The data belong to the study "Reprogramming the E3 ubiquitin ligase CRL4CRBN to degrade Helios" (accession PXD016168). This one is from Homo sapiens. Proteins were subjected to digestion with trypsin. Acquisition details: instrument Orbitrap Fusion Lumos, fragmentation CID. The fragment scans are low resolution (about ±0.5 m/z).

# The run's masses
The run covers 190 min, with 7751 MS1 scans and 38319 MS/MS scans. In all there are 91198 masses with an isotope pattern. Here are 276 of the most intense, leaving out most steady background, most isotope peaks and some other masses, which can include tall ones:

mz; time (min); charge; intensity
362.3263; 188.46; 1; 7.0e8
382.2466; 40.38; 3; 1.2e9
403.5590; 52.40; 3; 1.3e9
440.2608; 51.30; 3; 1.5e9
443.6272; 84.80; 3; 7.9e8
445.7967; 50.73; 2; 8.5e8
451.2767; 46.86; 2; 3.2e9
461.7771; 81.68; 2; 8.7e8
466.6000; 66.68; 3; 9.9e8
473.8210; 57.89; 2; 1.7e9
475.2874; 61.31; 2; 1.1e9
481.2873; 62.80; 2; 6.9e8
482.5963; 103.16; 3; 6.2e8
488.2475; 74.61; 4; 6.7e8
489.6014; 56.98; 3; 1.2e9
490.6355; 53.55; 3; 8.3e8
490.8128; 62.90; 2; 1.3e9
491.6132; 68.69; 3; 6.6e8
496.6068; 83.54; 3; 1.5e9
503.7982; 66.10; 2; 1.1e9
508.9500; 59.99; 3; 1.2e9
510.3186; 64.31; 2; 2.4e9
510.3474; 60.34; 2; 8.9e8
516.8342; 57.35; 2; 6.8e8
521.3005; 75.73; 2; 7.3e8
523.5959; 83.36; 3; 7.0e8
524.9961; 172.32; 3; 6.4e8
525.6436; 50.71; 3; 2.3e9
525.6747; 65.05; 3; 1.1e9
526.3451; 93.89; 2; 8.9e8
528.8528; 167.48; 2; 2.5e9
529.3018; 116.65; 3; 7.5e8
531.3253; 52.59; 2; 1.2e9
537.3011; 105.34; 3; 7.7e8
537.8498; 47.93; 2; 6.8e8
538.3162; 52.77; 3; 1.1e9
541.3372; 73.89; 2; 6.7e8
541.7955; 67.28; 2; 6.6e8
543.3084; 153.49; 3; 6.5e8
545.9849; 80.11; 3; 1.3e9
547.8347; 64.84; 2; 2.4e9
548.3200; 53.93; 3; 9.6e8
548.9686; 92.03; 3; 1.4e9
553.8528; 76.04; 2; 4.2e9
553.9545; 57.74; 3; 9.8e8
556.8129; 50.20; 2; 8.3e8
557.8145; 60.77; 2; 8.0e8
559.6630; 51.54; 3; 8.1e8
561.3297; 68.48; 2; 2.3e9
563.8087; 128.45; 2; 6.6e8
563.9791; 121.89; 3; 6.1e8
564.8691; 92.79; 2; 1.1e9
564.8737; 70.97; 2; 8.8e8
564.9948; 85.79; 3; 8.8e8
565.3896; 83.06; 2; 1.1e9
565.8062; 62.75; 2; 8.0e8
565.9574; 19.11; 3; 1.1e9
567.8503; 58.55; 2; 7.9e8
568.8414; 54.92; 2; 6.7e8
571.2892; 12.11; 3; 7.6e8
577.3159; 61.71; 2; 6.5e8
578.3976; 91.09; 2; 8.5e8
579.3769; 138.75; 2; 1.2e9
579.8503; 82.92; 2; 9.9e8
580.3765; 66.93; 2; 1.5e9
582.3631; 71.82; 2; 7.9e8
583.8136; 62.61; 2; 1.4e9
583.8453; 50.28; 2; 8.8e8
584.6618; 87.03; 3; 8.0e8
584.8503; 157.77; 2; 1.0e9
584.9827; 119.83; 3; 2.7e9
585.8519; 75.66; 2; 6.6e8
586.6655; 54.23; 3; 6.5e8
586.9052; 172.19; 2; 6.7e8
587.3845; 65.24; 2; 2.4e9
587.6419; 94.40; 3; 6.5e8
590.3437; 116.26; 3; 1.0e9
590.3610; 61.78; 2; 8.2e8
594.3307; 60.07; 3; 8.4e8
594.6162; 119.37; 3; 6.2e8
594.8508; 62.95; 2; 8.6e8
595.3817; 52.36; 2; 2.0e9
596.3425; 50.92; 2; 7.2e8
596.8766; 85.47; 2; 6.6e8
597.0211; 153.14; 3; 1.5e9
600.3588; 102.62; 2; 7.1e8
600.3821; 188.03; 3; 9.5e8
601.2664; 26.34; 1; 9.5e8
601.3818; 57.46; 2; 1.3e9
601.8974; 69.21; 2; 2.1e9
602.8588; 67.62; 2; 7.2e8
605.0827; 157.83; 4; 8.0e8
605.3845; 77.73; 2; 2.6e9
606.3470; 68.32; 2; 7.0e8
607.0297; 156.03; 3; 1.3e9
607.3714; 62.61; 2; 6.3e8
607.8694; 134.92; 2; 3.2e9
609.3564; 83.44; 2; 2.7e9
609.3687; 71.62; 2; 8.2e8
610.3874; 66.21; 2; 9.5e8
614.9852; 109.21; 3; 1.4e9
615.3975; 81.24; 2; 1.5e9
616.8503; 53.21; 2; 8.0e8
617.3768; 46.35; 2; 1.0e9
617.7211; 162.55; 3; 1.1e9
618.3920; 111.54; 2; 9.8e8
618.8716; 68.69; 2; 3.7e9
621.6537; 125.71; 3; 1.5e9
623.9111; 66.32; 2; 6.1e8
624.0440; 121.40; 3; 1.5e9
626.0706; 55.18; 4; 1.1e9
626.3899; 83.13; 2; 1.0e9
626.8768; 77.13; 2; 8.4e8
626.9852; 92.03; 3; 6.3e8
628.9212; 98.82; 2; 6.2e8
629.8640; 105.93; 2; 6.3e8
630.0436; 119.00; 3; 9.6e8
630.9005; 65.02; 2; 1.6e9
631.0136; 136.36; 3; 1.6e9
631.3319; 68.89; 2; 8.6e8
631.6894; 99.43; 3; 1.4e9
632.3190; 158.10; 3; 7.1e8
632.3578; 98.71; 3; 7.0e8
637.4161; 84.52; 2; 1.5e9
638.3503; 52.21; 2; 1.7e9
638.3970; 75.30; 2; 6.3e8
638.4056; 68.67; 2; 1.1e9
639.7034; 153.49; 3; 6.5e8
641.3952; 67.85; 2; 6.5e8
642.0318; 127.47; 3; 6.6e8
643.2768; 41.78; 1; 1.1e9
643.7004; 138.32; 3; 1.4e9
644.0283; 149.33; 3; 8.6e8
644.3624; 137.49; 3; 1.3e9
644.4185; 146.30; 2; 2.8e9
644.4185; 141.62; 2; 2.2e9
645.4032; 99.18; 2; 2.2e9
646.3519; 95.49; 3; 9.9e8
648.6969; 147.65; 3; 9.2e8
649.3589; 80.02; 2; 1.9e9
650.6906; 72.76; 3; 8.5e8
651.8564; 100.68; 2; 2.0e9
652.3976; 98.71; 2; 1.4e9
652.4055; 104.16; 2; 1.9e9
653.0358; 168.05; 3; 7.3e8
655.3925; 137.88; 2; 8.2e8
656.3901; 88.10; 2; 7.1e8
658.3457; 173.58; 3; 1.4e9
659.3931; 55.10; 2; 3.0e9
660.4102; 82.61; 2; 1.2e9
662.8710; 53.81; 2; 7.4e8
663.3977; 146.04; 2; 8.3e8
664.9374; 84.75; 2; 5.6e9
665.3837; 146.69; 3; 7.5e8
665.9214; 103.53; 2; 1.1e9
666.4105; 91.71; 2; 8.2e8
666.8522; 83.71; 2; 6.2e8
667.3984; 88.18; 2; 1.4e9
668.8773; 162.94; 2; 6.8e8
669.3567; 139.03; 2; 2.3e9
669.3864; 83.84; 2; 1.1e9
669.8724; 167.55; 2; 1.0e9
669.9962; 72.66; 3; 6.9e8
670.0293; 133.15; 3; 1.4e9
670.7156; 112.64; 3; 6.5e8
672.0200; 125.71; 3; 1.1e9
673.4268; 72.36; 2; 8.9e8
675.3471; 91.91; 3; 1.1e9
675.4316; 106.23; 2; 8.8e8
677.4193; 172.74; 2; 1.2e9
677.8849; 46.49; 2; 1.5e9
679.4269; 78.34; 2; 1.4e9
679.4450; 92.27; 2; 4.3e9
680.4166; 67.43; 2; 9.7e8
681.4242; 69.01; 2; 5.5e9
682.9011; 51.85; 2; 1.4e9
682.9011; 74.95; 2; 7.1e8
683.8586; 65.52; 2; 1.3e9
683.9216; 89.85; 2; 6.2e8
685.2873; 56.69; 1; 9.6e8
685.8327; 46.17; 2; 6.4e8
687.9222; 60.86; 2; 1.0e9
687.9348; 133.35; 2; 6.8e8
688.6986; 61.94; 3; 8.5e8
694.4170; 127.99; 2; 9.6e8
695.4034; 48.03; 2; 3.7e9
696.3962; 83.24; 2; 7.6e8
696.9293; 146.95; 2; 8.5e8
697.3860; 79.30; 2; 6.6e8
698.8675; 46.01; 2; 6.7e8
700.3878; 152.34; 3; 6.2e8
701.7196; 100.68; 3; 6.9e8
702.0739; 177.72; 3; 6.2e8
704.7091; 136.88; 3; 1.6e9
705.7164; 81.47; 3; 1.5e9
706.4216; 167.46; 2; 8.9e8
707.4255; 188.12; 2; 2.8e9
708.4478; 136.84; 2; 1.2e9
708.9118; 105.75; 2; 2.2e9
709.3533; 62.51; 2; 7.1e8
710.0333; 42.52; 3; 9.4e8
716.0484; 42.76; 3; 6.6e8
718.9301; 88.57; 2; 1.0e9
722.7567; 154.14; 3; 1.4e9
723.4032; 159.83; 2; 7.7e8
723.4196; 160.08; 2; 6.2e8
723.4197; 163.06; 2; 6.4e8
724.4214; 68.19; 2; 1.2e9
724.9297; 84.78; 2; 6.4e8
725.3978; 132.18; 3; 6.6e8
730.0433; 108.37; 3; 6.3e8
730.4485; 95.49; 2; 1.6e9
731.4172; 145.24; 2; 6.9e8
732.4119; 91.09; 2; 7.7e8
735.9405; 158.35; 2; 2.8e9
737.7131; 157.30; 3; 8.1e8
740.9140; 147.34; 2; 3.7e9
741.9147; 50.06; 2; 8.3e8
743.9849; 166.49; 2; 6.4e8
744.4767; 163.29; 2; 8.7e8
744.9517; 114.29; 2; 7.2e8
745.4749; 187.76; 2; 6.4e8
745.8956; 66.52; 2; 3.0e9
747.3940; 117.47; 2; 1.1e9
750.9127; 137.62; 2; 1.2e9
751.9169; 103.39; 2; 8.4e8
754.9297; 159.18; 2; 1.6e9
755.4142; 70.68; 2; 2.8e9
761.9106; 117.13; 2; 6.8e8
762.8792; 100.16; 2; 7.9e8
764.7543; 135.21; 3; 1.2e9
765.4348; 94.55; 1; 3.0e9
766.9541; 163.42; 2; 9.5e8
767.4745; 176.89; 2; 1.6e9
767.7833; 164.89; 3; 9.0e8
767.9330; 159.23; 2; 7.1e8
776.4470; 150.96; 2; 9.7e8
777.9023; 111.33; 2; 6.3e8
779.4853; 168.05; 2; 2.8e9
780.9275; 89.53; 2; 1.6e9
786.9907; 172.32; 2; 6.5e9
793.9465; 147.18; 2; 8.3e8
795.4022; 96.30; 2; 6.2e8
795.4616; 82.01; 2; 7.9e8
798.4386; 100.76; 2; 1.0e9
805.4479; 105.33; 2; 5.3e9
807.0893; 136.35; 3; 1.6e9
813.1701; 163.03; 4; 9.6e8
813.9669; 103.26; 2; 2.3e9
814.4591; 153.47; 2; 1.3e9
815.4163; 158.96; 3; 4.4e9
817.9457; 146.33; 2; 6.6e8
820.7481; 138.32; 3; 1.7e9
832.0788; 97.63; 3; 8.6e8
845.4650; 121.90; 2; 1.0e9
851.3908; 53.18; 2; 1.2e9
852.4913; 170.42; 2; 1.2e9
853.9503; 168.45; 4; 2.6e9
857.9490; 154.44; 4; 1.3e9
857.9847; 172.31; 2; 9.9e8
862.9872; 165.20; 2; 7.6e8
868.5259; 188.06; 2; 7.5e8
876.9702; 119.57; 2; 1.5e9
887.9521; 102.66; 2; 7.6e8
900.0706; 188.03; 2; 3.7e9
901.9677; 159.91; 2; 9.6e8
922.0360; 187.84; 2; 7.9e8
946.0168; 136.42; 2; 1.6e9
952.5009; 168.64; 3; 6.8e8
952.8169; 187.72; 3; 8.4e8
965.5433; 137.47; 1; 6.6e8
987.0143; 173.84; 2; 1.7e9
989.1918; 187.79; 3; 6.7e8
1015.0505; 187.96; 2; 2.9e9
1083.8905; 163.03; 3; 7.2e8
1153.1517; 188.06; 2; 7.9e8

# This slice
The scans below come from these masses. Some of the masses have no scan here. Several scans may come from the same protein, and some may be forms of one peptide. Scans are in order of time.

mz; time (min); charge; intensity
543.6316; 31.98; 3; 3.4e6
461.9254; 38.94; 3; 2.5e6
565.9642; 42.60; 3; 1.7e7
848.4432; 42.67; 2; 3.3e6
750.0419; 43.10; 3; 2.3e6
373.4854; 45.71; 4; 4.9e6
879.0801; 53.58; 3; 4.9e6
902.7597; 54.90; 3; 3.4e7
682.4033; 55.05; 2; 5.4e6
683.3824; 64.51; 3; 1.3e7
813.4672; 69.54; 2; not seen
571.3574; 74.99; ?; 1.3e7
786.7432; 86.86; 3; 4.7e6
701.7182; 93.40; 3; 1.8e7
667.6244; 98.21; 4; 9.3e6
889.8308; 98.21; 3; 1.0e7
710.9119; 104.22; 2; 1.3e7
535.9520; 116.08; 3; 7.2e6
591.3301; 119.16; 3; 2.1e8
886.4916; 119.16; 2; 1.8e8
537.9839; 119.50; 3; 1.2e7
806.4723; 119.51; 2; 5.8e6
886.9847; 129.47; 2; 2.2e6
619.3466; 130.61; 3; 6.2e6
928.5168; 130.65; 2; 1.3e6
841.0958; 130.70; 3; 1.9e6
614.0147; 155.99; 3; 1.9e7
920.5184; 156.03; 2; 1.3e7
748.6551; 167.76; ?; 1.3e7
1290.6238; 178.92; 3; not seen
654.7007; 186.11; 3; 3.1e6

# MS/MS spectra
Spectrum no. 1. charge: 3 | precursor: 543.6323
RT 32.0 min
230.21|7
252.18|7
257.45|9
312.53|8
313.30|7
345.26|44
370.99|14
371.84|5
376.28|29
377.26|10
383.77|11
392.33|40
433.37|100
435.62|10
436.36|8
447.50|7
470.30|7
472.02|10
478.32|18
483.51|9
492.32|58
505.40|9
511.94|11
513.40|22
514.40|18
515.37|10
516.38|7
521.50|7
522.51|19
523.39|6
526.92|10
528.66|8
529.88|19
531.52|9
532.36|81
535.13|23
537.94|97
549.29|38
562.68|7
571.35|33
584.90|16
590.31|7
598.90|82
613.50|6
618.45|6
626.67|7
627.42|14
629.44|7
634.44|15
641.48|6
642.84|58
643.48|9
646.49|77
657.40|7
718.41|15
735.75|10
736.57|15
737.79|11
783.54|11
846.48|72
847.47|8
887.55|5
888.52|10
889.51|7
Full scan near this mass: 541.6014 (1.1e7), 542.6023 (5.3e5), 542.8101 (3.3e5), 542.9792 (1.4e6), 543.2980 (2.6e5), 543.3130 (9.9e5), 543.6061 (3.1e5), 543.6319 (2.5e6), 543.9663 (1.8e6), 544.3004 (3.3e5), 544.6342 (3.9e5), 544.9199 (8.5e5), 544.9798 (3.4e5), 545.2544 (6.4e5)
Ranked matches:
  (+229.16)-DPEFQHNVGK(+229.16): secure
Peak labels: {"433.37": "y2", "537.94": "parent-H2O^3", "598.90": "b8^2", "532.36": "y3", "646.49": "y4", "846.48": "b5", "492.32": "b6^2", "642.84": "y9^2", "345.26": "b1", "392.33": "y5^2", "549.29": "b7^2", "571.35": "b3", "376.28": "y1", "529.88": "y7^2", "718.41": "b4", "627.42": "b9^2", "783.54": "y5", "377.26": "y1+i", "483.51": "b6-H2O^2", "847.47": "b5+i", "629.44": "y4-NH3", "618.45": "b9-H2O^2"}

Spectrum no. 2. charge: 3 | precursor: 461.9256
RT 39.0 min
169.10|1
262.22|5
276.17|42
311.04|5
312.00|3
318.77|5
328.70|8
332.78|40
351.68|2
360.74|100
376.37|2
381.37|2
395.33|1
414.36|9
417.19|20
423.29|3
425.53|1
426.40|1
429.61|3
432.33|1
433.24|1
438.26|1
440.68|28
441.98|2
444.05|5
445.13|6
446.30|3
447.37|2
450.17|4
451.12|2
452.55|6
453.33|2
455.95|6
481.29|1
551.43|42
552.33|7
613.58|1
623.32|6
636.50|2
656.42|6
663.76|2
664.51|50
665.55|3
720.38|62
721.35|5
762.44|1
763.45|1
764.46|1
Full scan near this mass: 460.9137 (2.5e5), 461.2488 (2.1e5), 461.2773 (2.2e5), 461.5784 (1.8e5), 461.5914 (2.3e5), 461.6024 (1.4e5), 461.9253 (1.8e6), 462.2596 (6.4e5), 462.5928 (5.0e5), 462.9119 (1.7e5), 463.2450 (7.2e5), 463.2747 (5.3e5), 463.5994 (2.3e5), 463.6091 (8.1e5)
Ranked matches:
  (+229.16)-AIHLPAETM(+15.99)R: secure
Peak labels: {"360.74": "y6^2", "720.38": "y6", "664.51": "b4", "551.43": "b3", "276.17": "b3^2", "332.78": "b4^2", "417.19": "y7^2 or b6^2", "414.36": "b2", "623.32": "y5", "721.35": "y6+i", "423.29": "y3", "665.55": "b4+i", "381.37": "b5^2"}

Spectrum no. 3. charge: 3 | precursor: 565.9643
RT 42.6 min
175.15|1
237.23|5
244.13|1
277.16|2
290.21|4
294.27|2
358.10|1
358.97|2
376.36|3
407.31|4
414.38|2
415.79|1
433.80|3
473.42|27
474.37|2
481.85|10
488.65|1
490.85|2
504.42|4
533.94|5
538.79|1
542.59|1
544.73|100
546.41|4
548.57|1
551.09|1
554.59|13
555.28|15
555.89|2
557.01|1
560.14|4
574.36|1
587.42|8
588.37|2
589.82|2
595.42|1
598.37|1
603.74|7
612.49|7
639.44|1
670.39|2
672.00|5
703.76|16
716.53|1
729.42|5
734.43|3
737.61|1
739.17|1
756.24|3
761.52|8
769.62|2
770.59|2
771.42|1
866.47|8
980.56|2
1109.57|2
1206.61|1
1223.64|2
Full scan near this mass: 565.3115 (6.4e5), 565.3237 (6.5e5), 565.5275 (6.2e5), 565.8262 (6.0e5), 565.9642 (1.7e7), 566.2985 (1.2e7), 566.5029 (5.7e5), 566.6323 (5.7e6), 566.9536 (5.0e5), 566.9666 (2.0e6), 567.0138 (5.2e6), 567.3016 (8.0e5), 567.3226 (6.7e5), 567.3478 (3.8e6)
Ranked matches:
  (+229.16)-AIC(+57.02)EYNENPK(+229.16): secure
Peak labels: {"473.42": "y2", "555.28": "b7^2", "481.85": "b6-H2O^2", "866.47": "b5", "587.42": "y3", "612.49": "b8^2", "237.23": "y2^2", "560.14": "parent-H2O^3", "433.80": "b5^2", "376.36": "y1", "980.56": "b6", "294.27": "y3^2", "414.38": "b2", "490.85": "b6^2", "1109.57": "b7", "1223.64": "b8", "588.37": "y3+i", "474.37": "y2+i"}

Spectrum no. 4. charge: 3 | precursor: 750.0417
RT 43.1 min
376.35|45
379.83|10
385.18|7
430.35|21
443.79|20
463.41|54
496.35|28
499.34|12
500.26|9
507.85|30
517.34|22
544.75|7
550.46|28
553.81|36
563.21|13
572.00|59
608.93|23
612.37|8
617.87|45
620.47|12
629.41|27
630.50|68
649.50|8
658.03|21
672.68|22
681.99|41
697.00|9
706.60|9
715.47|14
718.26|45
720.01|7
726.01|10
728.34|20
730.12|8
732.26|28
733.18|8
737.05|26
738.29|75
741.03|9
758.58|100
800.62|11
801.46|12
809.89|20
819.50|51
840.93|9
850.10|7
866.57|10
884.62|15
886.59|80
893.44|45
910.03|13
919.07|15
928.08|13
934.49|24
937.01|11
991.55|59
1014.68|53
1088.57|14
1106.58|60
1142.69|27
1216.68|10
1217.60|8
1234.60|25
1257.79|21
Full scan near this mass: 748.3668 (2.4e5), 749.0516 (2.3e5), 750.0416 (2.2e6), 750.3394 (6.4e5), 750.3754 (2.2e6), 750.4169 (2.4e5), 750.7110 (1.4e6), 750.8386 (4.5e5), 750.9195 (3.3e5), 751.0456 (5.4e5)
Ranked matches:
  (+229.16)-SLSLQQQQDGDN(-17.03)GDSSK(+229.16): favoured
Peak labels: {"758.58": "b5", "886.59": "b6", "630.50": "b4", "1106.58": "y9", "572.00": "b8^2", "991.55": "y8", "463.41": "y2", "1014.68": "b7", "819.50": "y6", "893.44": "b15^2", "376.35": "y1", "617.87": "y10^2", "681.99": "y11^2", "553.81": "y9^2", "550.46": "y3", "496.35": "y8^2", "1142.69": "b8", "629.41": "b9^2", "737.05": "y12-H2O^2", "1234.60": "y10", "934.49": "y7", "517.34": "b3", "658.03": "b10^2", "430.35": "b2", "1257.79": "b9", "809.89": "y13^2", "884.62": "b15-H2O^2", "715.47": "b11^2", "1088.57": "y9-H2O", "910.03": "y15^2", "928.08": "b16-H2O^2", "620.47": "b9-H2O^2", "937.01": "b16^2", "866.57": "y14^2", "706.60": "b11-H2O^2", "840.93": "b14-H2O^2", "544.75": "y9-H2O^2", "850.10": "b14^2"}

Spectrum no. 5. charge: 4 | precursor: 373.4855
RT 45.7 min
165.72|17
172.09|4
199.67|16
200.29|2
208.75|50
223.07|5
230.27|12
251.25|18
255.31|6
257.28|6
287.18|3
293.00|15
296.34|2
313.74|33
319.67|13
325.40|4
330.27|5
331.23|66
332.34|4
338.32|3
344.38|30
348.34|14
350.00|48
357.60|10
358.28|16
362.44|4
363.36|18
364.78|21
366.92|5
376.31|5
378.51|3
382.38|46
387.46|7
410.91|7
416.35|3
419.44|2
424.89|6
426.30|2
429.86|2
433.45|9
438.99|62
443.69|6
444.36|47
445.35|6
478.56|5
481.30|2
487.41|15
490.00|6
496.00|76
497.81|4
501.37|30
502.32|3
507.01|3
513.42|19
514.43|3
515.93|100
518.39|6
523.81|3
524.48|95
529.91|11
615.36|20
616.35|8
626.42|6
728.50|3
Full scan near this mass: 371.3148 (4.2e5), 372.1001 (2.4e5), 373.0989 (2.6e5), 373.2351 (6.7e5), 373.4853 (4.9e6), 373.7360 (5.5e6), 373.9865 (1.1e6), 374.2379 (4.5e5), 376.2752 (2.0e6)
Ranked matches:
  (+229.16)-TIGNLHLHK(+229.16): secure
Peak labels: {"524.48": "y7^2", "496.00": "y6^2", "331.23": "b1", "438.99": "y5^2", "350.00": "y7^3", "444.36": "b2", "382.38": "y4^2", "313.74": "y3^2", "501.37": "b3", "364.78": "b5^2", "615.36": "b4", "513.42": "y2", "251.25": "b3^2", "358.28": "y1-H2O", "293.00": "y5^3", "433.45": "b6^2", "616.35": "b4+i", "626.42": "y3", "490.00": "b7^2", "445.35": "b2+i", "376.31": "y1", "502.32": "b3+i", "728.50": "b5", "514.43": "y2+i", "416.35": "a2", "426.30": "b2-H2O"}

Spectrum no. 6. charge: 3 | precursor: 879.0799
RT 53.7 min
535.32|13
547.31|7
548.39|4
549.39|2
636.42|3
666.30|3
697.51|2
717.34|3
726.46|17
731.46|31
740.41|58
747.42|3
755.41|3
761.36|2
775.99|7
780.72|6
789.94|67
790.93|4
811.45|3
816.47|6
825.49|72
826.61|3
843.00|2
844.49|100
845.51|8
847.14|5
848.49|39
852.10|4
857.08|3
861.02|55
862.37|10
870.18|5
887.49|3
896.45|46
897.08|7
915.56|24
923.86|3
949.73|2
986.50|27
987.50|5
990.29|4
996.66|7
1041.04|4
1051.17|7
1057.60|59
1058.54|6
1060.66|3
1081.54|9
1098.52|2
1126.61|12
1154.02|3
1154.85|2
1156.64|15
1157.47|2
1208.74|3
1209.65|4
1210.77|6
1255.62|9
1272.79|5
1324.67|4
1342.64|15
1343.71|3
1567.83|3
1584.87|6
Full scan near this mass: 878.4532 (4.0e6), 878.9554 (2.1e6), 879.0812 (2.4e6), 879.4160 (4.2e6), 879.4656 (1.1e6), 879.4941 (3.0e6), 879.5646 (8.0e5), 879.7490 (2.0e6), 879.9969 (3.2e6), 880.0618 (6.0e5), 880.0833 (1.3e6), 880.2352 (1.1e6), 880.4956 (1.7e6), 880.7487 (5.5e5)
Ranked matches:
  (+229.16)-FSTAGSSGSDESHVAAAPPDIC(+57.02)SR: secure
Peak labels: {"844.49": "y7", "825.49": "b15^2", "789.94": "b14^2", "1057.60": "y10", "740.41": "b13^2", "861.02": "b16^2", "896.45": "b17^2", "731.46": "b13-H2O^2", "986.50": "y9", "915.56": "y8", "1342.64": "b12", "1156.64": "y11", "535.32": "y4", "1126.61": "b10", "1255.62": "b11", "845.51": "y7+i", "1051.17": "b20^2", "547.31": "b3-H2O", "816.47": "b15-H2O^2", "1058.54": "y10+i", "987.50": "y9+i", "1324.67": "b12-H2O", "1343.71": "b12+i", "747.42": "y6", "887.49": "b17-H2O^2", "636.42": "b4", "755.41": "y14^2", "1157.47": "y11+i"}

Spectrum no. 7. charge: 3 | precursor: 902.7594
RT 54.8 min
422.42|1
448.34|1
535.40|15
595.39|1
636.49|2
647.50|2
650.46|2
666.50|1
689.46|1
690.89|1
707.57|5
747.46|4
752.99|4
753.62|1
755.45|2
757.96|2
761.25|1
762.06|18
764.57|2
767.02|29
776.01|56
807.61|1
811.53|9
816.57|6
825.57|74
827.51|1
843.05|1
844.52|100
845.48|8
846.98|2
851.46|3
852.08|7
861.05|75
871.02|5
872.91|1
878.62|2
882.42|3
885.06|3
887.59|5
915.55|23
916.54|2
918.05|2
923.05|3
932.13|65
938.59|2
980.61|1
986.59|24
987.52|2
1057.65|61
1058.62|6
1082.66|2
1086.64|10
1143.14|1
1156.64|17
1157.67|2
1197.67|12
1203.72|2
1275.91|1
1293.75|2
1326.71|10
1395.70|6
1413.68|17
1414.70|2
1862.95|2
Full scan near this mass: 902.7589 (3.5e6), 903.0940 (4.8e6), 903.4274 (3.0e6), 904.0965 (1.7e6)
Against scan 6, the neutral mass is about 71.04 Da heavier. Shared peaks include scan 6's y6, y7, y8, y9, y10 and y11. Shifted by that mass, divided by the ion's charge: that scan's b10 to 1197.67 (b11 here), b11 to 1326.71 (b12 here), b12 to 1413.68 (b13 here), b13^2 to 776.01 (b14^2 here), b14^2 to 825.57 (b15^2 here).
Ranked matches:
  (+229.16)-AFSTAGSSGSDESHVAAAPPDIC(+57.02)SR: secure
Peak labels: {"844.52": "y7", "861.05": "b16^2", "825.57": "b15^2", "932.13": "b18^2", "1057.65": "y10", "776.01": "b14^2", "767.02": "b14-H2O^2", "986.59": "y9", "915.55": "y8", "1156.64": "y11", "1413.68": "b13", "535.40": "y4 or b3", "1197.67": "b11", "1326.71": "b12", "1086.64": "y22^2 or b21^2", "845.48": "y7+i", "852.08": "b16-H2O^2", "1058.62": "y10+i", "816.57": "b15-H2O^2", "1395.70": "b13-H2O", "887.59": "b17-H2O^2", "747.46": "y6", "923.05": "b18-H2O^2", "885.06": "y17^2", "851.46": "b7", "650.46": "y5", "987.52": "y9+i", "916.54": "y8+i", "764.57": "b6", "1293.75": "y12", "1203.72": "y24^2", "1862.95": "b18", "1157.67": "y11+i", "636.49": "b4", "938.59": "b8", "1414.70": "b13+i", "1082.66": "b10", "448.34": "b2"}

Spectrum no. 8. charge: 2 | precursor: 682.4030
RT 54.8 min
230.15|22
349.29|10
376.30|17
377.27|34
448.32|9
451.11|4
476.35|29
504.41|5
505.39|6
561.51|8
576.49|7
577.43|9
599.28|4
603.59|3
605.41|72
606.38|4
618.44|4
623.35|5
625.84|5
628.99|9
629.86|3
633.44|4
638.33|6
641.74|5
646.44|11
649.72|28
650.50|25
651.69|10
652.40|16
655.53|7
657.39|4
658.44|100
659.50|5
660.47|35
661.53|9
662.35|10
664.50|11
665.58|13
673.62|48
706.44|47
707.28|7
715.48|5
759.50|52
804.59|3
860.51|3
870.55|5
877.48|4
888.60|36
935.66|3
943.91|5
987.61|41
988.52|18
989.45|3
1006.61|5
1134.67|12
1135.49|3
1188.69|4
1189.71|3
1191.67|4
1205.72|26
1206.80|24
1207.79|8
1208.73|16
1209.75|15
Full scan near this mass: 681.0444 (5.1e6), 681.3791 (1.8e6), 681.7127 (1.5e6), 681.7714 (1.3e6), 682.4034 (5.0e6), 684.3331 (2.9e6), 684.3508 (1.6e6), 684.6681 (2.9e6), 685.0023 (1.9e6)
Ranked matches:
  (+229.16)-FVETPGQK(+229.16): secure
Peak labels: {"658.44": "y4", "605.41": "b3", "759.50": "y5", "673.62": "parent-H2O^2", "706.44": "b4", "987.61": "y7", "888.60": "y6", "377.27": "b1", "476.35": "b2", "376.30": "y1", "349.29": "a1", "577.43": "a3", "448.32": "a2", "561.51": "y3", "707.28": "b4+i", "870.55": "y6-H2O", "504.41": "y2", "659.50": "y4+i", "606.38": "b3+i", "860.51": "b6"}

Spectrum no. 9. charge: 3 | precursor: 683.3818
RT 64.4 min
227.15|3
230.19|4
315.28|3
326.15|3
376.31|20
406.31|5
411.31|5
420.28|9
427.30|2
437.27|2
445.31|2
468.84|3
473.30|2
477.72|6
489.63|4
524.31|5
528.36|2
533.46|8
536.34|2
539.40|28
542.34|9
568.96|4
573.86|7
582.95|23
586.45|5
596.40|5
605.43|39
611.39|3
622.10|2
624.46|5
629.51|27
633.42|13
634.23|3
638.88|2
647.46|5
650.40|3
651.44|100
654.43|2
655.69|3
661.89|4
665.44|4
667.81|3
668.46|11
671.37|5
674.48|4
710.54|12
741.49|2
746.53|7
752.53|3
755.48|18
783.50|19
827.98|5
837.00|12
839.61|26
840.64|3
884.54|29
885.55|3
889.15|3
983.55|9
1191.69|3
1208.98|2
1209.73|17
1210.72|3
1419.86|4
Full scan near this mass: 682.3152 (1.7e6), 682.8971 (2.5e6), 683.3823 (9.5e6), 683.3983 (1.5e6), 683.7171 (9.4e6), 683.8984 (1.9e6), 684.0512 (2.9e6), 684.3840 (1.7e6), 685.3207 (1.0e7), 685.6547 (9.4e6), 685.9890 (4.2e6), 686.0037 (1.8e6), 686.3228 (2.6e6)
Ranked matches:
  SPSK(+229.16)PLPEVTDEYK(+229.16): secure
Peak labels: {"651.44": "y3-NH3", "605.43": "y8^2", "884.54": "y5", "539.40": "y2", "629.51": "b4", "839.61": "b6", "582.95": "b9^2", "376.31": "y1", "783.50": "y4", "755.48": "b12^2", "1209.73": "y8", "633.42": "b10^2", "837.00": "b13^2", "710.54": "y10^2", "668.46": "y3", "420.28": "b6^2", "983.55": "y6", "533.46": "b8^2", "624.46": "b10-H2O^2", "596.40": "y8-H2O^2", "827.98": "b13-H2O^2", "1419.86": "y10", "661.89": "y9^2", "650.40": "y3-H2O", "468.84": "b7^2", "611.39": "b4-H2O", "840.64": "b6+i", "315.28": "b4^2", "889.15": "y11^2", "1210.72": "y8+i", "1191.69": "y8-H2O", "885.55": "y5+i"}

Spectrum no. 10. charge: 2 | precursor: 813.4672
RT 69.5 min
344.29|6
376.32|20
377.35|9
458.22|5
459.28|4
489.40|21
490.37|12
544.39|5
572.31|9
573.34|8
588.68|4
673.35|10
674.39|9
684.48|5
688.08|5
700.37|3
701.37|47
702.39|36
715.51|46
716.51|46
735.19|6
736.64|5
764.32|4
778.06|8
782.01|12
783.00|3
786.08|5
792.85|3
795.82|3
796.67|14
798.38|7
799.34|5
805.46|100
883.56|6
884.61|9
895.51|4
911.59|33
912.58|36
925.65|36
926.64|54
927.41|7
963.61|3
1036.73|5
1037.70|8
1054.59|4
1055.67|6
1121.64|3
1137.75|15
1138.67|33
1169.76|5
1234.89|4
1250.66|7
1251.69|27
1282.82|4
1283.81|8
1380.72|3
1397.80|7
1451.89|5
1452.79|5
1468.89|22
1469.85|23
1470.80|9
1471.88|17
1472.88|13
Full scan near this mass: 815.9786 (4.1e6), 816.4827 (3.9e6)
Ranked matches:
  (+229.16)-NNNEPLPEIK(+229.16): secure
Peak labels: {"701.37": "b4", "715.51": "y4", "925.65": "y6", "911.59": "b6", "489.40": "y2", "376.32": "y1", "1137.75": "b8", "673.35": "a4", "572.31": "b3", "1037.70": "y7-NH3", "798.38": "b5", "1250.66": "b9", "883.56": "a6", "344.29": "b1", "544.39": "a3", "1036.73": "y7-H2O", "458.22": "b2", "684.48": "b4-NH3", "1054.59": "y7", "1282.82": "y9"}

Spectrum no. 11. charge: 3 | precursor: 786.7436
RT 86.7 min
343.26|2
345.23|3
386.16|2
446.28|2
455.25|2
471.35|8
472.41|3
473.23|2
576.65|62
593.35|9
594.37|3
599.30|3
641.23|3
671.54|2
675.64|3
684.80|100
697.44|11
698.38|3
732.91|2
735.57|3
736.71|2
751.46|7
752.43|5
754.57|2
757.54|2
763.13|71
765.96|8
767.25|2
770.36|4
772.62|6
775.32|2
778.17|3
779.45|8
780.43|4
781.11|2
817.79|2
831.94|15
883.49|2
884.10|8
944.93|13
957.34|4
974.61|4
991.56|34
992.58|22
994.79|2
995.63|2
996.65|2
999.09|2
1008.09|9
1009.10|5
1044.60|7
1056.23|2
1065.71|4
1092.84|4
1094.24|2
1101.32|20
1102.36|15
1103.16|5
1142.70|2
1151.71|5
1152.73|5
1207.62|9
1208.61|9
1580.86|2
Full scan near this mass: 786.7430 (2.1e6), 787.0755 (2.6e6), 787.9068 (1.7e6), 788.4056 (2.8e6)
Ranked matches:
  (+229.16)-DTFWPDSEPK(+229.16)PEQAPR: secure
Peak labels: {"684.80": "y10^2", "576.65": "y8^2", "991.56": "b6", "992.58": "b6+i", "944.93": "b12^2", "697.44": "y6", "1207.62": "b8", "593.35": "b3", "1208.61": "b8+i", "779.45": "b4", "471.35": "y4", "751.46": "a4", "1151.71": "y8", "957.34": "y14^2", "780.43": "b4+i", "1092.84": "b15^2", "472.41": "y4+i", "345.23": "b1", "698.38": "y6+i", "641.23": "y9^2", "594.37": "b3+i", "446.28": "b2", "883.49": "y13^2", "343.26": "y3"}

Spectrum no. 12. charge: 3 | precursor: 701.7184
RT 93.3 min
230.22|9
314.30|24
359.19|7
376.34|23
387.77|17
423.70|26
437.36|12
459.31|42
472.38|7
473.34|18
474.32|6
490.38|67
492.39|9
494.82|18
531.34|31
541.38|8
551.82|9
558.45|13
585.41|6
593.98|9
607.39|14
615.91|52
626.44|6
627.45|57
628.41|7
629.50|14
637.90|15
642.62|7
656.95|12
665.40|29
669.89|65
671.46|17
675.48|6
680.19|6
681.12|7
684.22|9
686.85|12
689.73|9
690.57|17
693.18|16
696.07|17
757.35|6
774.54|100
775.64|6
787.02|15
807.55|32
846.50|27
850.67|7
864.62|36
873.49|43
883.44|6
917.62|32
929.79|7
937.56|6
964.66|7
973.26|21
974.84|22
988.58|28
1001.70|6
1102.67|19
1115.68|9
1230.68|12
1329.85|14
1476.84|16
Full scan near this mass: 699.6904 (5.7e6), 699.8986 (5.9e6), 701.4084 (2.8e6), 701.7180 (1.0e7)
Ranked matches:
  (+229.16)-ETAPAFAANQVFHNK(+229.16): secure
Peak labels: {"774.54": "y4", "490.38": "y2", "627.45": "y3", "615.91": "b10^2", "873.49": "y5", "459.31": "b7^2", "864.62": "b14^2", "917.62": "b7", "807.55": "b13^2", "531.34": "b3", "665.40": "b11^2", "988.58": "b8", "846.50": "b6", "314.30": "y3^2", "376.34": "y1", "1102.67": "b9", "494.82": "b8^2", "473.34": "y2-NH3", "696.07": "parent-H2O^3", "387.77": "y4^2", "671.46": "a5", "1476.84": "b12", "787.02": "y12^2", "1329.85": "b11", "629.50": "y9^2", "558.45": "y7^2", "437.36": "y5^2", "1230.68": "b10", "551.82": "b9^2", "1115.68": "y7", "593.98": "y8^2", "472.38": "y2-H2O", "359.19": "b1", "474.32": "y2-NH3+i", "1001.70": "y6", "775.64": "y4+i"}

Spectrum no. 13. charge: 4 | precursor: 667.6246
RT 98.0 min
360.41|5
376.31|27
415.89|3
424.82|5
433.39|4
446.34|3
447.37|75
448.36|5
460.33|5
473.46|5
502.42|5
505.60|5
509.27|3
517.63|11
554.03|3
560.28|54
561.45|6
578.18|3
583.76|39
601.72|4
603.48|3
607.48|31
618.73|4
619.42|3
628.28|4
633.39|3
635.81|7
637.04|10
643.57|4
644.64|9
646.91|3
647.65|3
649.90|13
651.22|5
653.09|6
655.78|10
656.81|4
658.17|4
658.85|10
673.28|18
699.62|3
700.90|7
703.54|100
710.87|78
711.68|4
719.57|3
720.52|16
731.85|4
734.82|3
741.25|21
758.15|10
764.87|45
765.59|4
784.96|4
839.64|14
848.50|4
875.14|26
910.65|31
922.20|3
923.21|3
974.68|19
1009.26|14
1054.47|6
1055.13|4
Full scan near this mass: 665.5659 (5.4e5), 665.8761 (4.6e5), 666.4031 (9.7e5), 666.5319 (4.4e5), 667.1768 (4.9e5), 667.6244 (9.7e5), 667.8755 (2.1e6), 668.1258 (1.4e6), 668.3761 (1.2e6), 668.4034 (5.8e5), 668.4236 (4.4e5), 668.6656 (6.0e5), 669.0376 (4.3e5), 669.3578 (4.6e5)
Ranked matches:
  (+229.16)-K(+229.16)EENTLVQNYAAQC(+57.02)IAK(+229.16): secure
Peak labels: {"447.37": "y2", "560.28": "y3", "910.65": "b12^2", "376.31": "y1", "875.14": "b11^2", "974.68": "b13^2", "720.52": "y4", "839.64": "b10^2", "637.04": "b7^2", "758.15": "b9^2", "700.90": "b8^2", "561.45": "y3+i", "448.36": "y2+i", "848.50": "y5"}

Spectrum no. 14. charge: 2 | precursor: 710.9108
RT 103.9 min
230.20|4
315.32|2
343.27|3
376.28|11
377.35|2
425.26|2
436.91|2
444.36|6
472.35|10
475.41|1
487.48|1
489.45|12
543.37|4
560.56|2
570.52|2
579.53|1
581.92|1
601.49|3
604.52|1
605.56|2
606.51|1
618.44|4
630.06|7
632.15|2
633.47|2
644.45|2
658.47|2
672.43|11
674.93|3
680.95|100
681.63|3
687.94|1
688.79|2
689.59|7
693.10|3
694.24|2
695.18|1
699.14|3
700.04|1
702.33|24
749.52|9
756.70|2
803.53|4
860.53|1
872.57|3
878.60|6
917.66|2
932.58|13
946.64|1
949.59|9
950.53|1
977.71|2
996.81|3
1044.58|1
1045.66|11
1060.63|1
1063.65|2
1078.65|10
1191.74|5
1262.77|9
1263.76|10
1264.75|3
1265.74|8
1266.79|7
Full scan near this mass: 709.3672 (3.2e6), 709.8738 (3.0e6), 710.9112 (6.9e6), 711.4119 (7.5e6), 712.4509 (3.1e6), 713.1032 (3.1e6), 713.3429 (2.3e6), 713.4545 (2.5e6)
Ranked matches:
  (+229.16)-LEAEMELK(+229.16): secure
Peak labels: {"932.58": "b6 or y6-NH3", "489.45": "y2", "376.28": "y1", "672.43": "b4", "1045.66": "b7", "1078.65": "y7", "472.35": "b2", "949.59": "y6", "749.52": "y4", "444.36": "a2", "878.60": "y5", "618.44": "y3", "803.53": "b5", "543.37": "b3", "343.27": "b1", "601.49": "y3-NH3", "377.35": "y1+i", "950.53": "y6+i"}

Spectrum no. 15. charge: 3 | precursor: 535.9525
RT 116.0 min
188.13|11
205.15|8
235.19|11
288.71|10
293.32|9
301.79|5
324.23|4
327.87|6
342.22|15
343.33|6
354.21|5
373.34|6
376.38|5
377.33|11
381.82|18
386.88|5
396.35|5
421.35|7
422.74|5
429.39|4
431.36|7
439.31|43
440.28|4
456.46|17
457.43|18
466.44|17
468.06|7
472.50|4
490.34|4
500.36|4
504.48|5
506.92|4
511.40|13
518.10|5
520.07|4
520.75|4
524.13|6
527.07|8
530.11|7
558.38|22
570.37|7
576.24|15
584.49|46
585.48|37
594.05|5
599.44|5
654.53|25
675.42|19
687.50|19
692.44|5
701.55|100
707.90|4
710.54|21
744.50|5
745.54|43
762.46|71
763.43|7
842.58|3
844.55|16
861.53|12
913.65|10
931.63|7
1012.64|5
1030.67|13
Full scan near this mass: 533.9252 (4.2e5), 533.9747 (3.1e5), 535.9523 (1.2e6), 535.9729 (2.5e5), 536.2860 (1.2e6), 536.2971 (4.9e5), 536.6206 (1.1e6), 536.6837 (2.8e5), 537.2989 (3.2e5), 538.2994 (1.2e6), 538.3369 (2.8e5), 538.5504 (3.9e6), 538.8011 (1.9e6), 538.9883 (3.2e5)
Ranked matches:
  (+229.16)-IIEC(+57.02)VSVHPHW: secure
Peak labels: {"701.55": "b10^2", "762.46": "y6", "584.49": "b8^2", "439.31": "y3", "745.54": "b4", "558.38": "y4-H2O", "675.42": "y5", "381.82": "y6^2", "457.43": "b6-H2O^2", "456.46": "b2", "466.44": "b6^2", "844.55": "b5", "342.22": "y2", "576.24": "y4 or y9^2", "1030.67": "b7", "511.40": "y8^2", "861.53": "y7", "188.13": "y1-NH3", "913.65": "b6-H2O", "288.71": "y4^2", "293.32": "b3^2", "205.15": "y1", "763.43": "y6+i", "431.36": "y7^2", "931.63": "b6", "1012.64": "b7-H2O", "506.92": "b7-H2O^2", "324.23": "y2-H2O", "440.28": "y3+i"}

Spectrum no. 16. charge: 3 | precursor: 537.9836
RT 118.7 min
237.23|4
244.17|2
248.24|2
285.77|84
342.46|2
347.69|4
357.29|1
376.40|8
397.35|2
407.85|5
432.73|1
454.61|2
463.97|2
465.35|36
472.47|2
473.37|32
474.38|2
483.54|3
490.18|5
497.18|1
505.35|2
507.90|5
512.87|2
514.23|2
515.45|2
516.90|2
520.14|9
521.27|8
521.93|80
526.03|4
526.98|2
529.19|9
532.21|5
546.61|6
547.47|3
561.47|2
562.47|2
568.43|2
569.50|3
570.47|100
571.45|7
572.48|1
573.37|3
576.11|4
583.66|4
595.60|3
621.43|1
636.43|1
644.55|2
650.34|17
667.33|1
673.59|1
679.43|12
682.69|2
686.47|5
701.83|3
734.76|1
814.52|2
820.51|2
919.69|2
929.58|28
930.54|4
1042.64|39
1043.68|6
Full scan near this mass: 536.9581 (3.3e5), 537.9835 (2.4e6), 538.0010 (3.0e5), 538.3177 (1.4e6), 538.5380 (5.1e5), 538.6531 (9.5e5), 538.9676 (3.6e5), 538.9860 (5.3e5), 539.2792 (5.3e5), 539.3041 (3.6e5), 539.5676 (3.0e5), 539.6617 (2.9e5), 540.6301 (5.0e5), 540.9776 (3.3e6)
Ranked matches:
  (+229.16)-EDVLQDLPPK(+229.16): secure
Peak labels: {"570.47": "y3", "285.77": "y3^2", "521.93": "b7^2", "1042.64": "b7", "465.35": "b6^2", "473.37": "y2", "929.58": "b6", "520.14": "y7^2", "376.40": "y1", "571.45": "y3+i", "1043.68": "b7+i", "686.47": "b4", "407.85": "b5^2", "930.54": "b6+i", "237.23": "y2^2", "573.37": "b3", "814.52": "b5", "463.97": "y6^2", "512.87": "b7-H2O^2"}

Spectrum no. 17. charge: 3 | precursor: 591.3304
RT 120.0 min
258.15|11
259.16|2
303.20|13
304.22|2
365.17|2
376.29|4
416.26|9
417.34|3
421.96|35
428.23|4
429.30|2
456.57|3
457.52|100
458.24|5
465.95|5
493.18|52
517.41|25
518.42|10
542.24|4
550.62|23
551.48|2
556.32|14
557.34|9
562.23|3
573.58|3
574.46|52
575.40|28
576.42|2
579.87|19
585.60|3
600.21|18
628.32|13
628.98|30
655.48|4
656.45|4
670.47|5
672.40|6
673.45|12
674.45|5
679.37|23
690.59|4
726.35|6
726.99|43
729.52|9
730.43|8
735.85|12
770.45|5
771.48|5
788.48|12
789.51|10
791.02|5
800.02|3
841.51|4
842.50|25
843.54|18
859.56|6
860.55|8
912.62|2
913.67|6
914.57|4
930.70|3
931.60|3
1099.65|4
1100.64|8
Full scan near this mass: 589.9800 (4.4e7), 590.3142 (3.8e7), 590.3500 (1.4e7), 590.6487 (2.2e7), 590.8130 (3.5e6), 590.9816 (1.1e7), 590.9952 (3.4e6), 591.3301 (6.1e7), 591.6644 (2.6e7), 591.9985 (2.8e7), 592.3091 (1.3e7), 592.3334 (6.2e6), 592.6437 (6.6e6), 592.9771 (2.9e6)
Ranked matches:
  (+229.16)-EVDVGLAADVGTLQR: secure
Peak labels: {"457.52": "b7^2", "574.46": "y5", "493.18": "b8^2", "421.96": "b6^2 or y8-NH3^2", "517.41": "y4", "842.50": "b6", "550.62": "b9^2 or y11^2", "600.21": "b10^2 or y12^2", "556.32": "y5-H2O", "628.32": "b11^2", "303.20": "y2", "788.48": "y7", "735.85": "b13^2", "673.45": "y6", "518.42": "y4+i", "416.26": "y3", "729.52": "b5", "1100.64": "y11", "859.56": "y8", "672.40": "b4", "674.45": "y6+i", "771.48": "y7-NH3", "770.45": "y7-H2O", "458.24": "b2", "465.95": "y9^2", "1099.65": "b9", "655.48": "y6-H2O", "841.51": "y8-H2O", "417.34": "y3+i"}

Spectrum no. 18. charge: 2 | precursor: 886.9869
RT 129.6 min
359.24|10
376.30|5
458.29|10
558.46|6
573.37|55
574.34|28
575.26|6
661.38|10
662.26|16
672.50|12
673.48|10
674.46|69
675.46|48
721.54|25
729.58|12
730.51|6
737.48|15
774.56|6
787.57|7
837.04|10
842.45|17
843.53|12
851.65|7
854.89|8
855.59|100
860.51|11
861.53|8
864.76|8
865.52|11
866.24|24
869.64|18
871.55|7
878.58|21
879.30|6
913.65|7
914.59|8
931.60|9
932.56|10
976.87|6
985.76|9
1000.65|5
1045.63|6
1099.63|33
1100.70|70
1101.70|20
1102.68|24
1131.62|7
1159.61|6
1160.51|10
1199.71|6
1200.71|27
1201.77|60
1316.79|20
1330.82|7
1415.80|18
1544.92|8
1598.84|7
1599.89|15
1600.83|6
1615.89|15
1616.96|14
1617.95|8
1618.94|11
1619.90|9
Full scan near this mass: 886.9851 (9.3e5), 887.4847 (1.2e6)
Against scan 17, the neutral mass is about 0.99 Da heavier. The peaks in common include that scan's b2, b4, b5 and b9.
Ranked matches:
  (+229.16)-EVDVGLAADVGTLQ(+0.98)R: favoured
Peak labels: {"674.46": "y6", "573.37": "b3", "1099.63": "b9", "574.34": "b3+i", "1200.71": "y12", "842.45": "b6 or y8-H2O", "729.58": "b5", "672.50": "b4", "860.51": "y8", "359.24": "b1", "458.29": "b2", "931.60": "y9", "914.59": "y9-NH3", "913.65": "b7", "1598.84": "b14", "730.51": "b5+i", "558.46": "y5-NH3"}

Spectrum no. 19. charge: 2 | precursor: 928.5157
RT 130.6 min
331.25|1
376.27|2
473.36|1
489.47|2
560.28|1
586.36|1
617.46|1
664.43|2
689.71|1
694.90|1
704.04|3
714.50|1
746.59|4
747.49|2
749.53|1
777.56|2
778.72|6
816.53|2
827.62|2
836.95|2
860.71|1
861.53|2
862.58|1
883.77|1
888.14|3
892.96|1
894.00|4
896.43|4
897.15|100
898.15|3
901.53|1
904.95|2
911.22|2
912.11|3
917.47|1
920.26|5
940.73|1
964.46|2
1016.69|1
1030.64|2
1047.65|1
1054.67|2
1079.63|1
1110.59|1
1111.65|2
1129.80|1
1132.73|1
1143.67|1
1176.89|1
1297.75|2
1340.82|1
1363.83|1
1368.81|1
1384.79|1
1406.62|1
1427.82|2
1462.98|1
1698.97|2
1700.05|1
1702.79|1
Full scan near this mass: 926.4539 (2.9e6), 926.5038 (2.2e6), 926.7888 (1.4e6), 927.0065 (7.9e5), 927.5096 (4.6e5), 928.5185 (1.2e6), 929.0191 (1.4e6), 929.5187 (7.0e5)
Ranked matches:
  (+229.16)-TVSFIM(+15.99)ADEQLK(+229.16): probable
Peak labels: {"746.59": "y4", "896.43": "a6", "376.27": "y1", "747.49": "y4+i"}

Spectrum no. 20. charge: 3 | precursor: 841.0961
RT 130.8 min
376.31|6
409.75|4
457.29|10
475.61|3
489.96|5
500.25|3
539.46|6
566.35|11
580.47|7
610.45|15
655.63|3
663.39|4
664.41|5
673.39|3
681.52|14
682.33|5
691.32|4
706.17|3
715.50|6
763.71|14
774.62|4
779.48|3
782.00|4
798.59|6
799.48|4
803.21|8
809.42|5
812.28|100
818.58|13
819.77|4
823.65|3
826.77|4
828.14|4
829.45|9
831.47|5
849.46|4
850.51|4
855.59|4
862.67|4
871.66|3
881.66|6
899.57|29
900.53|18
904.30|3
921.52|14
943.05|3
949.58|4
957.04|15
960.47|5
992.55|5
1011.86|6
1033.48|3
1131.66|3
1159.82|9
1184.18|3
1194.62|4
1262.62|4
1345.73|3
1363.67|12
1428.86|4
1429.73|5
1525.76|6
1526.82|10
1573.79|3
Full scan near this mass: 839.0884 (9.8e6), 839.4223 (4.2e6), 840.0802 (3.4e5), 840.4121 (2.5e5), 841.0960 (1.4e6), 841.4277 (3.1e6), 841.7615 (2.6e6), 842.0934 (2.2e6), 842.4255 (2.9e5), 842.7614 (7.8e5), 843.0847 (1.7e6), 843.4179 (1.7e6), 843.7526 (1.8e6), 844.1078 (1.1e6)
Ranked matches:
  (+229.16)-NLPPFTPPPHTEDSVYPMPR: secure
Peak labels: {"812.28": "y14^2", "899.57": "b6", "900.53": "b6+i", "763.71": "y13^2", "457.29": "b2", "803.21": "y14-H2O^2", "798.59": "b5", "1525.76": "y13", "664.41": "b10^2", "831.47": "y7-H2O", "862.67": "y15^2", "1194.62": "y10", "849.46": "y7", "663.39": "y5", "799.48": "b5+i", "500.25": "y4", "779.48": "b12^2"}

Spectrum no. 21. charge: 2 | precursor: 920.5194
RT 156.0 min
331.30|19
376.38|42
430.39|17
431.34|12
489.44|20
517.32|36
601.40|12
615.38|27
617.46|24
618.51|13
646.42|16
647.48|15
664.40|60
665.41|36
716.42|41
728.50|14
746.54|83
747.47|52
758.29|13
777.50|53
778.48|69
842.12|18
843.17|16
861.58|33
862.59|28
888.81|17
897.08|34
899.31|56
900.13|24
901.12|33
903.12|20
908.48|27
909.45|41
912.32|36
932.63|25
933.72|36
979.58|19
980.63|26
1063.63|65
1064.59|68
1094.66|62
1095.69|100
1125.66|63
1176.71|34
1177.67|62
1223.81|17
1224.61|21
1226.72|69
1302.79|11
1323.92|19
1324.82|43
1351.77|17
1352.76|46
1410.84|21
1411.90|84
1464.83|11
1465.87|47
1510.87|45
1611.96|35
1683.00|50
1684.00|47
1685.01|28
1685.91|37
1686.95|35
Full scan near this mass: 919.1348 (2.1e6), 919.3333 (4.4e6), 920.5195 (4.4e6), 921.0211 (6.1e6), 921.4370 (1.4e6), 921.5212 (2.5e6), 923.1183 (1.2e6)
Ranked matches:
  (+229.16)-TVSFIMADEQLK(+229.16): secure
Peak labels: {"746.54": "y4", "1063.63": "y7", "1094.66": "b8", "664.40": "b4", "777.50": "b5", "747.47": "y4+i", "376.38": "y1", "517.32": "b3", "1176.71": "y8", "861.58": "y5", "908.48": "b6", "932.63": "y6", "617.46": "y3", "1410.84": "y10", "489.44": "y2", "1323.92": "y9", "331.30": "b1", "979.58": "b7", "430.39": "b2", "1351.77": "b10", "1223.81": "b9", "646.42": "b4-H2O", "728.50": "y4-H2O", "1464.83": "b11"}

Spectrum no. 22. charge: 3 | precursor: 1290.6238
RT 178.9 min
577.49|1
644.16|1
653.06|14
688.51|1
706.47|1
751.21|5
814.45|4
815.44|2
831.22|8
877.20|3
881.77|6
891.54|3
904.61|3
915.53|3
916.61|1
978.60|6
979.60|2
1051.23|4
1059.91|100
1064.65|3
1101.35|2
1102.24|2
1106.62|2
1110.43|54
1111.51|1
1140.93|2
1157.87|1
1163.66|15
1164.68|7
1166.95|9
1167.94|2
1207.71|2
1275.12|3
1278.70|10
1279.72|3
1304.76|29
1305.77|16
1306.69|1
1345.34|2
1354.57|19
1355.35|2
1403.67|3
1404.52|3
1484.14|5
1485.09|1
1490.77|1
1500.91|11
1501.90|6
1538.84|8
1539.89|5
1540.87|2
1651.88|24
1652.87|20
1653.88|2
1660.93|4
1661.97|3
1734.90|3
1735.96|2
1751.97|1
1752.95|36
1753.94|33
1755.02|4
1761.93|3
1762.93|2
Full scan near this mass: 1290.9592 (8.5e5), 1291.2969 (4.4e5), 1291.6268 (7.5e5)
Ranked matches:
  (+229.16)-NLC(+57.02)SSLC(+57.02)VDPYLTPC(+57.02)VTC(+57.02)PVPTQSGQENSK(+229.16): secure
Peak labels: {"1059.91": "y17^2", "1110.43": "y18^2", "1752.95": "b13", "1753.94": "b13+i", "1304.76": "y10", "1651.88": "b12", "1652.87": "b12+i", "1354.57": "y22^2", "1305.77": "y10+i", "1163.66": "b8", "653.06": "y10^2", "1500.91": "y12", "1278.70": "b9", "1166.95": "y19^2", "831.22": "y13^2", "1538.84": "b11", "1164.68": "b8+i", "1501.90": "y12+i", "978.60": "y7", "881.77": "y14^2", "751.21": "y12^2", "1539.89": "b11+i", "1660.93": "y13", "1734.90": "b13-H2O", "1761.93": "y14", "1279.72": "b9+i", "904.61": "b6", "1064.65": "b7", "1661.97": "y13+i", "891.54": "y6", "1106.62": "y8", "1762.93": "y14+i", "979.60": "y7+i", "1207.71": "y9", "706.47": "y4"}

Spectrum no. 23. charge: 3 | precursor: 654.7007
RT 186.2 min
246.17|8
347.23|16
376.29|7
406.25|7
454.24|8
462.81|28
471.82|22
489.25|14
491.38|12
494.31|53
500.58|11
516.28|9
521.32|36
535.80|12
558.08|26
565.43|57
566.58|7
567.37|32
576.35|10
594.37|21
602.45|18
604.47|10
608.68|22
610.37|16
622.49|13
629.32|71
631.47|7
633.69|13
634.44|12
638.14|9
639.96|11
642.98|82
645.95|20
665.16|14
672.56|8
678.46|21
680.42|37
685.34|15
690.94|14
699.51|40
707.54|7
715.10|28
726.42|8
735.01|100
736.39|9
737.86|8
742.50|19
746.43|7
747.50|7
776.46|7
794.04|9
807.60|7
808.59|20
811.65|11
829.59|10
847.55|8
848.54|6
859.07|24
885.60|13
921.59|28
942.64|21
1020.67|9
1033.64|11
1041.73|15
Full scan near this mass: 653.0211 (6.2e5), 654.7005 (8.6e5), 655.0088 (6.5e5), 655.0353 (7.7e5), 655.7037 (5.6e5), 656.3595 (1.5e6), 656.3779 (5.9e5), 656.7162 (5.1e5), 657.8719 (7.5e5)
Ranked matches:
  (+229.16)-VIGN(+0.98)QSLVNELAFTAR: uncertain
  (+229.16)-VIGNQ(+0.98)SLVNELAFTAR: uncertain
Same sequence; the site is what is uncertain.
Peak labels under the best match: {"735.01": "b12^2", "642.98": "b10^2", "565.43": "y5", "494.31": "y4", "699.51": "b11^2", "521.32": "b8^2", "567.37": "y10^2", "921.59": "y8", "859.07": "b14^2", "942.64": "b7", "678.46": "y6", "808.59": "b13^2 or y15-H2O^2", "742.50": "b5", "347.23": "y3", "1041.73": "b8", "885.60": "b15-H2O^2", "829.59": "b6", "1020.67": "y9", "246.17": "y2", "807.60": "y7", "566.58": "y5+i"}

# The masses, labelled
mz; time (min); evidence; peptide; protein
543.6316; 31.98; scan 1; (+229.16)-DPEFQHNVGK(+229.16); MDM1
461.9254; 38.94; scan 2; (+229.16)-AIHLPAETM(+15.99)R; USP47
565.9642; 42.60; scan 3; (+229.16)-AIC(+57.02)EYNENPK(+229.16); RPGR
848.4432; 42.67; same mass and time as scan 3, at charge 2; (+229.16)-AIC(+57.02)EYNENPK(+229.16); RPGR
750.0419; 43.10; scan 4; (+229.16)-SLSLQQQQDGDN(-17.03)GDSSK(+229.16) (uncertain); USP47, if the peptide is right
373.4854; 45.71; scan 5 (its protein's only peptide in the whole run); (+229.16)-TIGNLHLHK(+229.16); PANK3 (rests on one peptide)
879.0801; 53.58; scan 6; (+229.16)-FSTAGSSGSDESHVAAAPPDIC(+57.02)SR; MMADHC
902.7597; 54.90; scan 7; (+229.16)-AFSTAGSSGSDESHVAAAPPDIC(+57.02)SR; MMADHC
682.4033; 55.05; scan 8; (+229.16)-FVETPGQK(+229.16); SSB
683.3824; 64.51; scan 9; SPSK(+229.16)PLPEVTDEYK(+229.16); SSB
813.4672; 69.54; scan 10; (+229.16)-NNNEPLPEIK(+229.16); RPGR
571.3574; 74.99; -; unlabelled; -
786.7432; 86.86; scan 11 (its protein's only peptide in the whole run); (+229.16)-DTFWPDSEPK(+229.16)PEQAPR; GLI4 (rests on one peptide)
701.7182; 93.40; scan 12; (+229.16)-ETAPAFAANQVFHNK(+229.16); MDM1
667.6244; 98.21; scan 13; (+229.16)-K(+229.16)EENTLVQNYAAQC(+57.02)IAK(+229.16); BTAF1
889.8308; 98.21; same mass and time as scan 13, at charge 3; (+229.16)-K(+229.16)EENTLVQNYAAQC(+57.02)IAK(+229.16); BTAF1
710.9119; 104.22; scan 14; (+229.16)-LEAEMELK(+229.16); MDM1
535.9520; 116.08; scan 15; (+229.16)-IIEC(+57.02)VSVHPHW; TTI1
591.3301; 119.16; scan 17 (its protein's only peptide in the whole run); (+229.16)-EVDVGLAADVGTLQR; ECH1 (rests on one peptide)
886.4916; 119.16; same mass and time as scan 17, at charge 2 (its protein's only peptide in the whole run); (+229.16)-EVDVGLAADVGTLQR; ECH1 (rests on one peptide)
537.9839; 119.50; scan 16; (+229.16)-EDVLQDLPPK(+229.16); BTAF1
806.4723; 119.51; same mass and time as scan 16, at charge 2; (+229.16)-EDVLQDLPPK(+229.16); BTAF1
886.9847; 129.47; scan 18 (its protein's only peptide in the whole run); (+229.16)-EVDVGLAADVGTLQ(+0.98)R (uncertain); ECH1, if the peptide is right (rests on one peptide)
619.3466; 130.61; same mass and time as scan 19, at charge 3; (+229.16)-TVSFIM(+15.99)ADEQLK(+229.16); TTI1
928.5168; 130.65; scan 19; (+229.16)-TVSFIM(+15.99)ADEQLK(+229.16); TTI1
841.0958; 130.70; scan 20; (+229.16)-NLPPFTPPPHTEDSVYPMPR; NCBP1
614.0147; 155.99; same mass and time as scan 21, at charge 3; (+229.16)-TVSFIMADEQLK(+229.16); TTI1
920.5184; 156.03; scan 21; (+229.16)-TVSFIMADEQLK(+229.16); TTI1
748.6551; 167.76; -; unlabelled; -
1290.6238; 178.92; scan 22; (+229.16)-NLC(+57.02)SSLC(+57.02)VDPYLTPC(+57.02)VTC(+57.02)PVPTQSGQENSK(+229.16); BTAF1
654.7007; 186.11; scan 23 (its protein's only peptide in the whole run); (+229.16)-VIGN(+0.98)QSLVNELAFTAR (site uncertain); ECH1 (rests on one peptide)

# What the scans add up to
- Scans 1, 12 and 14: 3 peptides of Nuclear protein MDM1 (MDM1, Q8TC05). These scans cover residues 202-216, 277-284 and 651-660 of its 714 residues.
- Scans 3 and 10: 2 peptides of X-linked retinitis pigmentosa GTPase regulator (RPGR, Q92834). These scans cover residues 912-921 and 969-978 of its 1020 residues.
- Scans 6 and 7: 2 peptides of Cobalamin trafficking protein CblD (MMADHC, Q9H3L0). These scans cover residues 30-54 of its 296 residues.
- Scans 8 and 9: 2 peptides of Lupus La protein (SSB, P05455). These scans cover residues 92-105 and 167-174 of its 408 residues.
- Scans 13, 16 and 22: 3 peptides of TATA-binding protein-associated factor 172 (BTAF1, O14981). These scans cover residues 887-903, 922-951 and 1506-1515 of its 1849 residues.
- Scans 15, 19 and 21: 2 peptides of TELO2-interacting protein 1 homolog (TTI1, O43156). These scans cover residues 242-253 and 294-304 of its 1089 residues.
- Scans 17 and 23: 2 peptides of Delta(3,5)-Delta(2,4)-dienoyl-CoA isomerase, mitochondrial (ECH1, Q13011). These scans cover residues 197-211 and 215-230 of its 328 residues. Scan 18 may belong here too.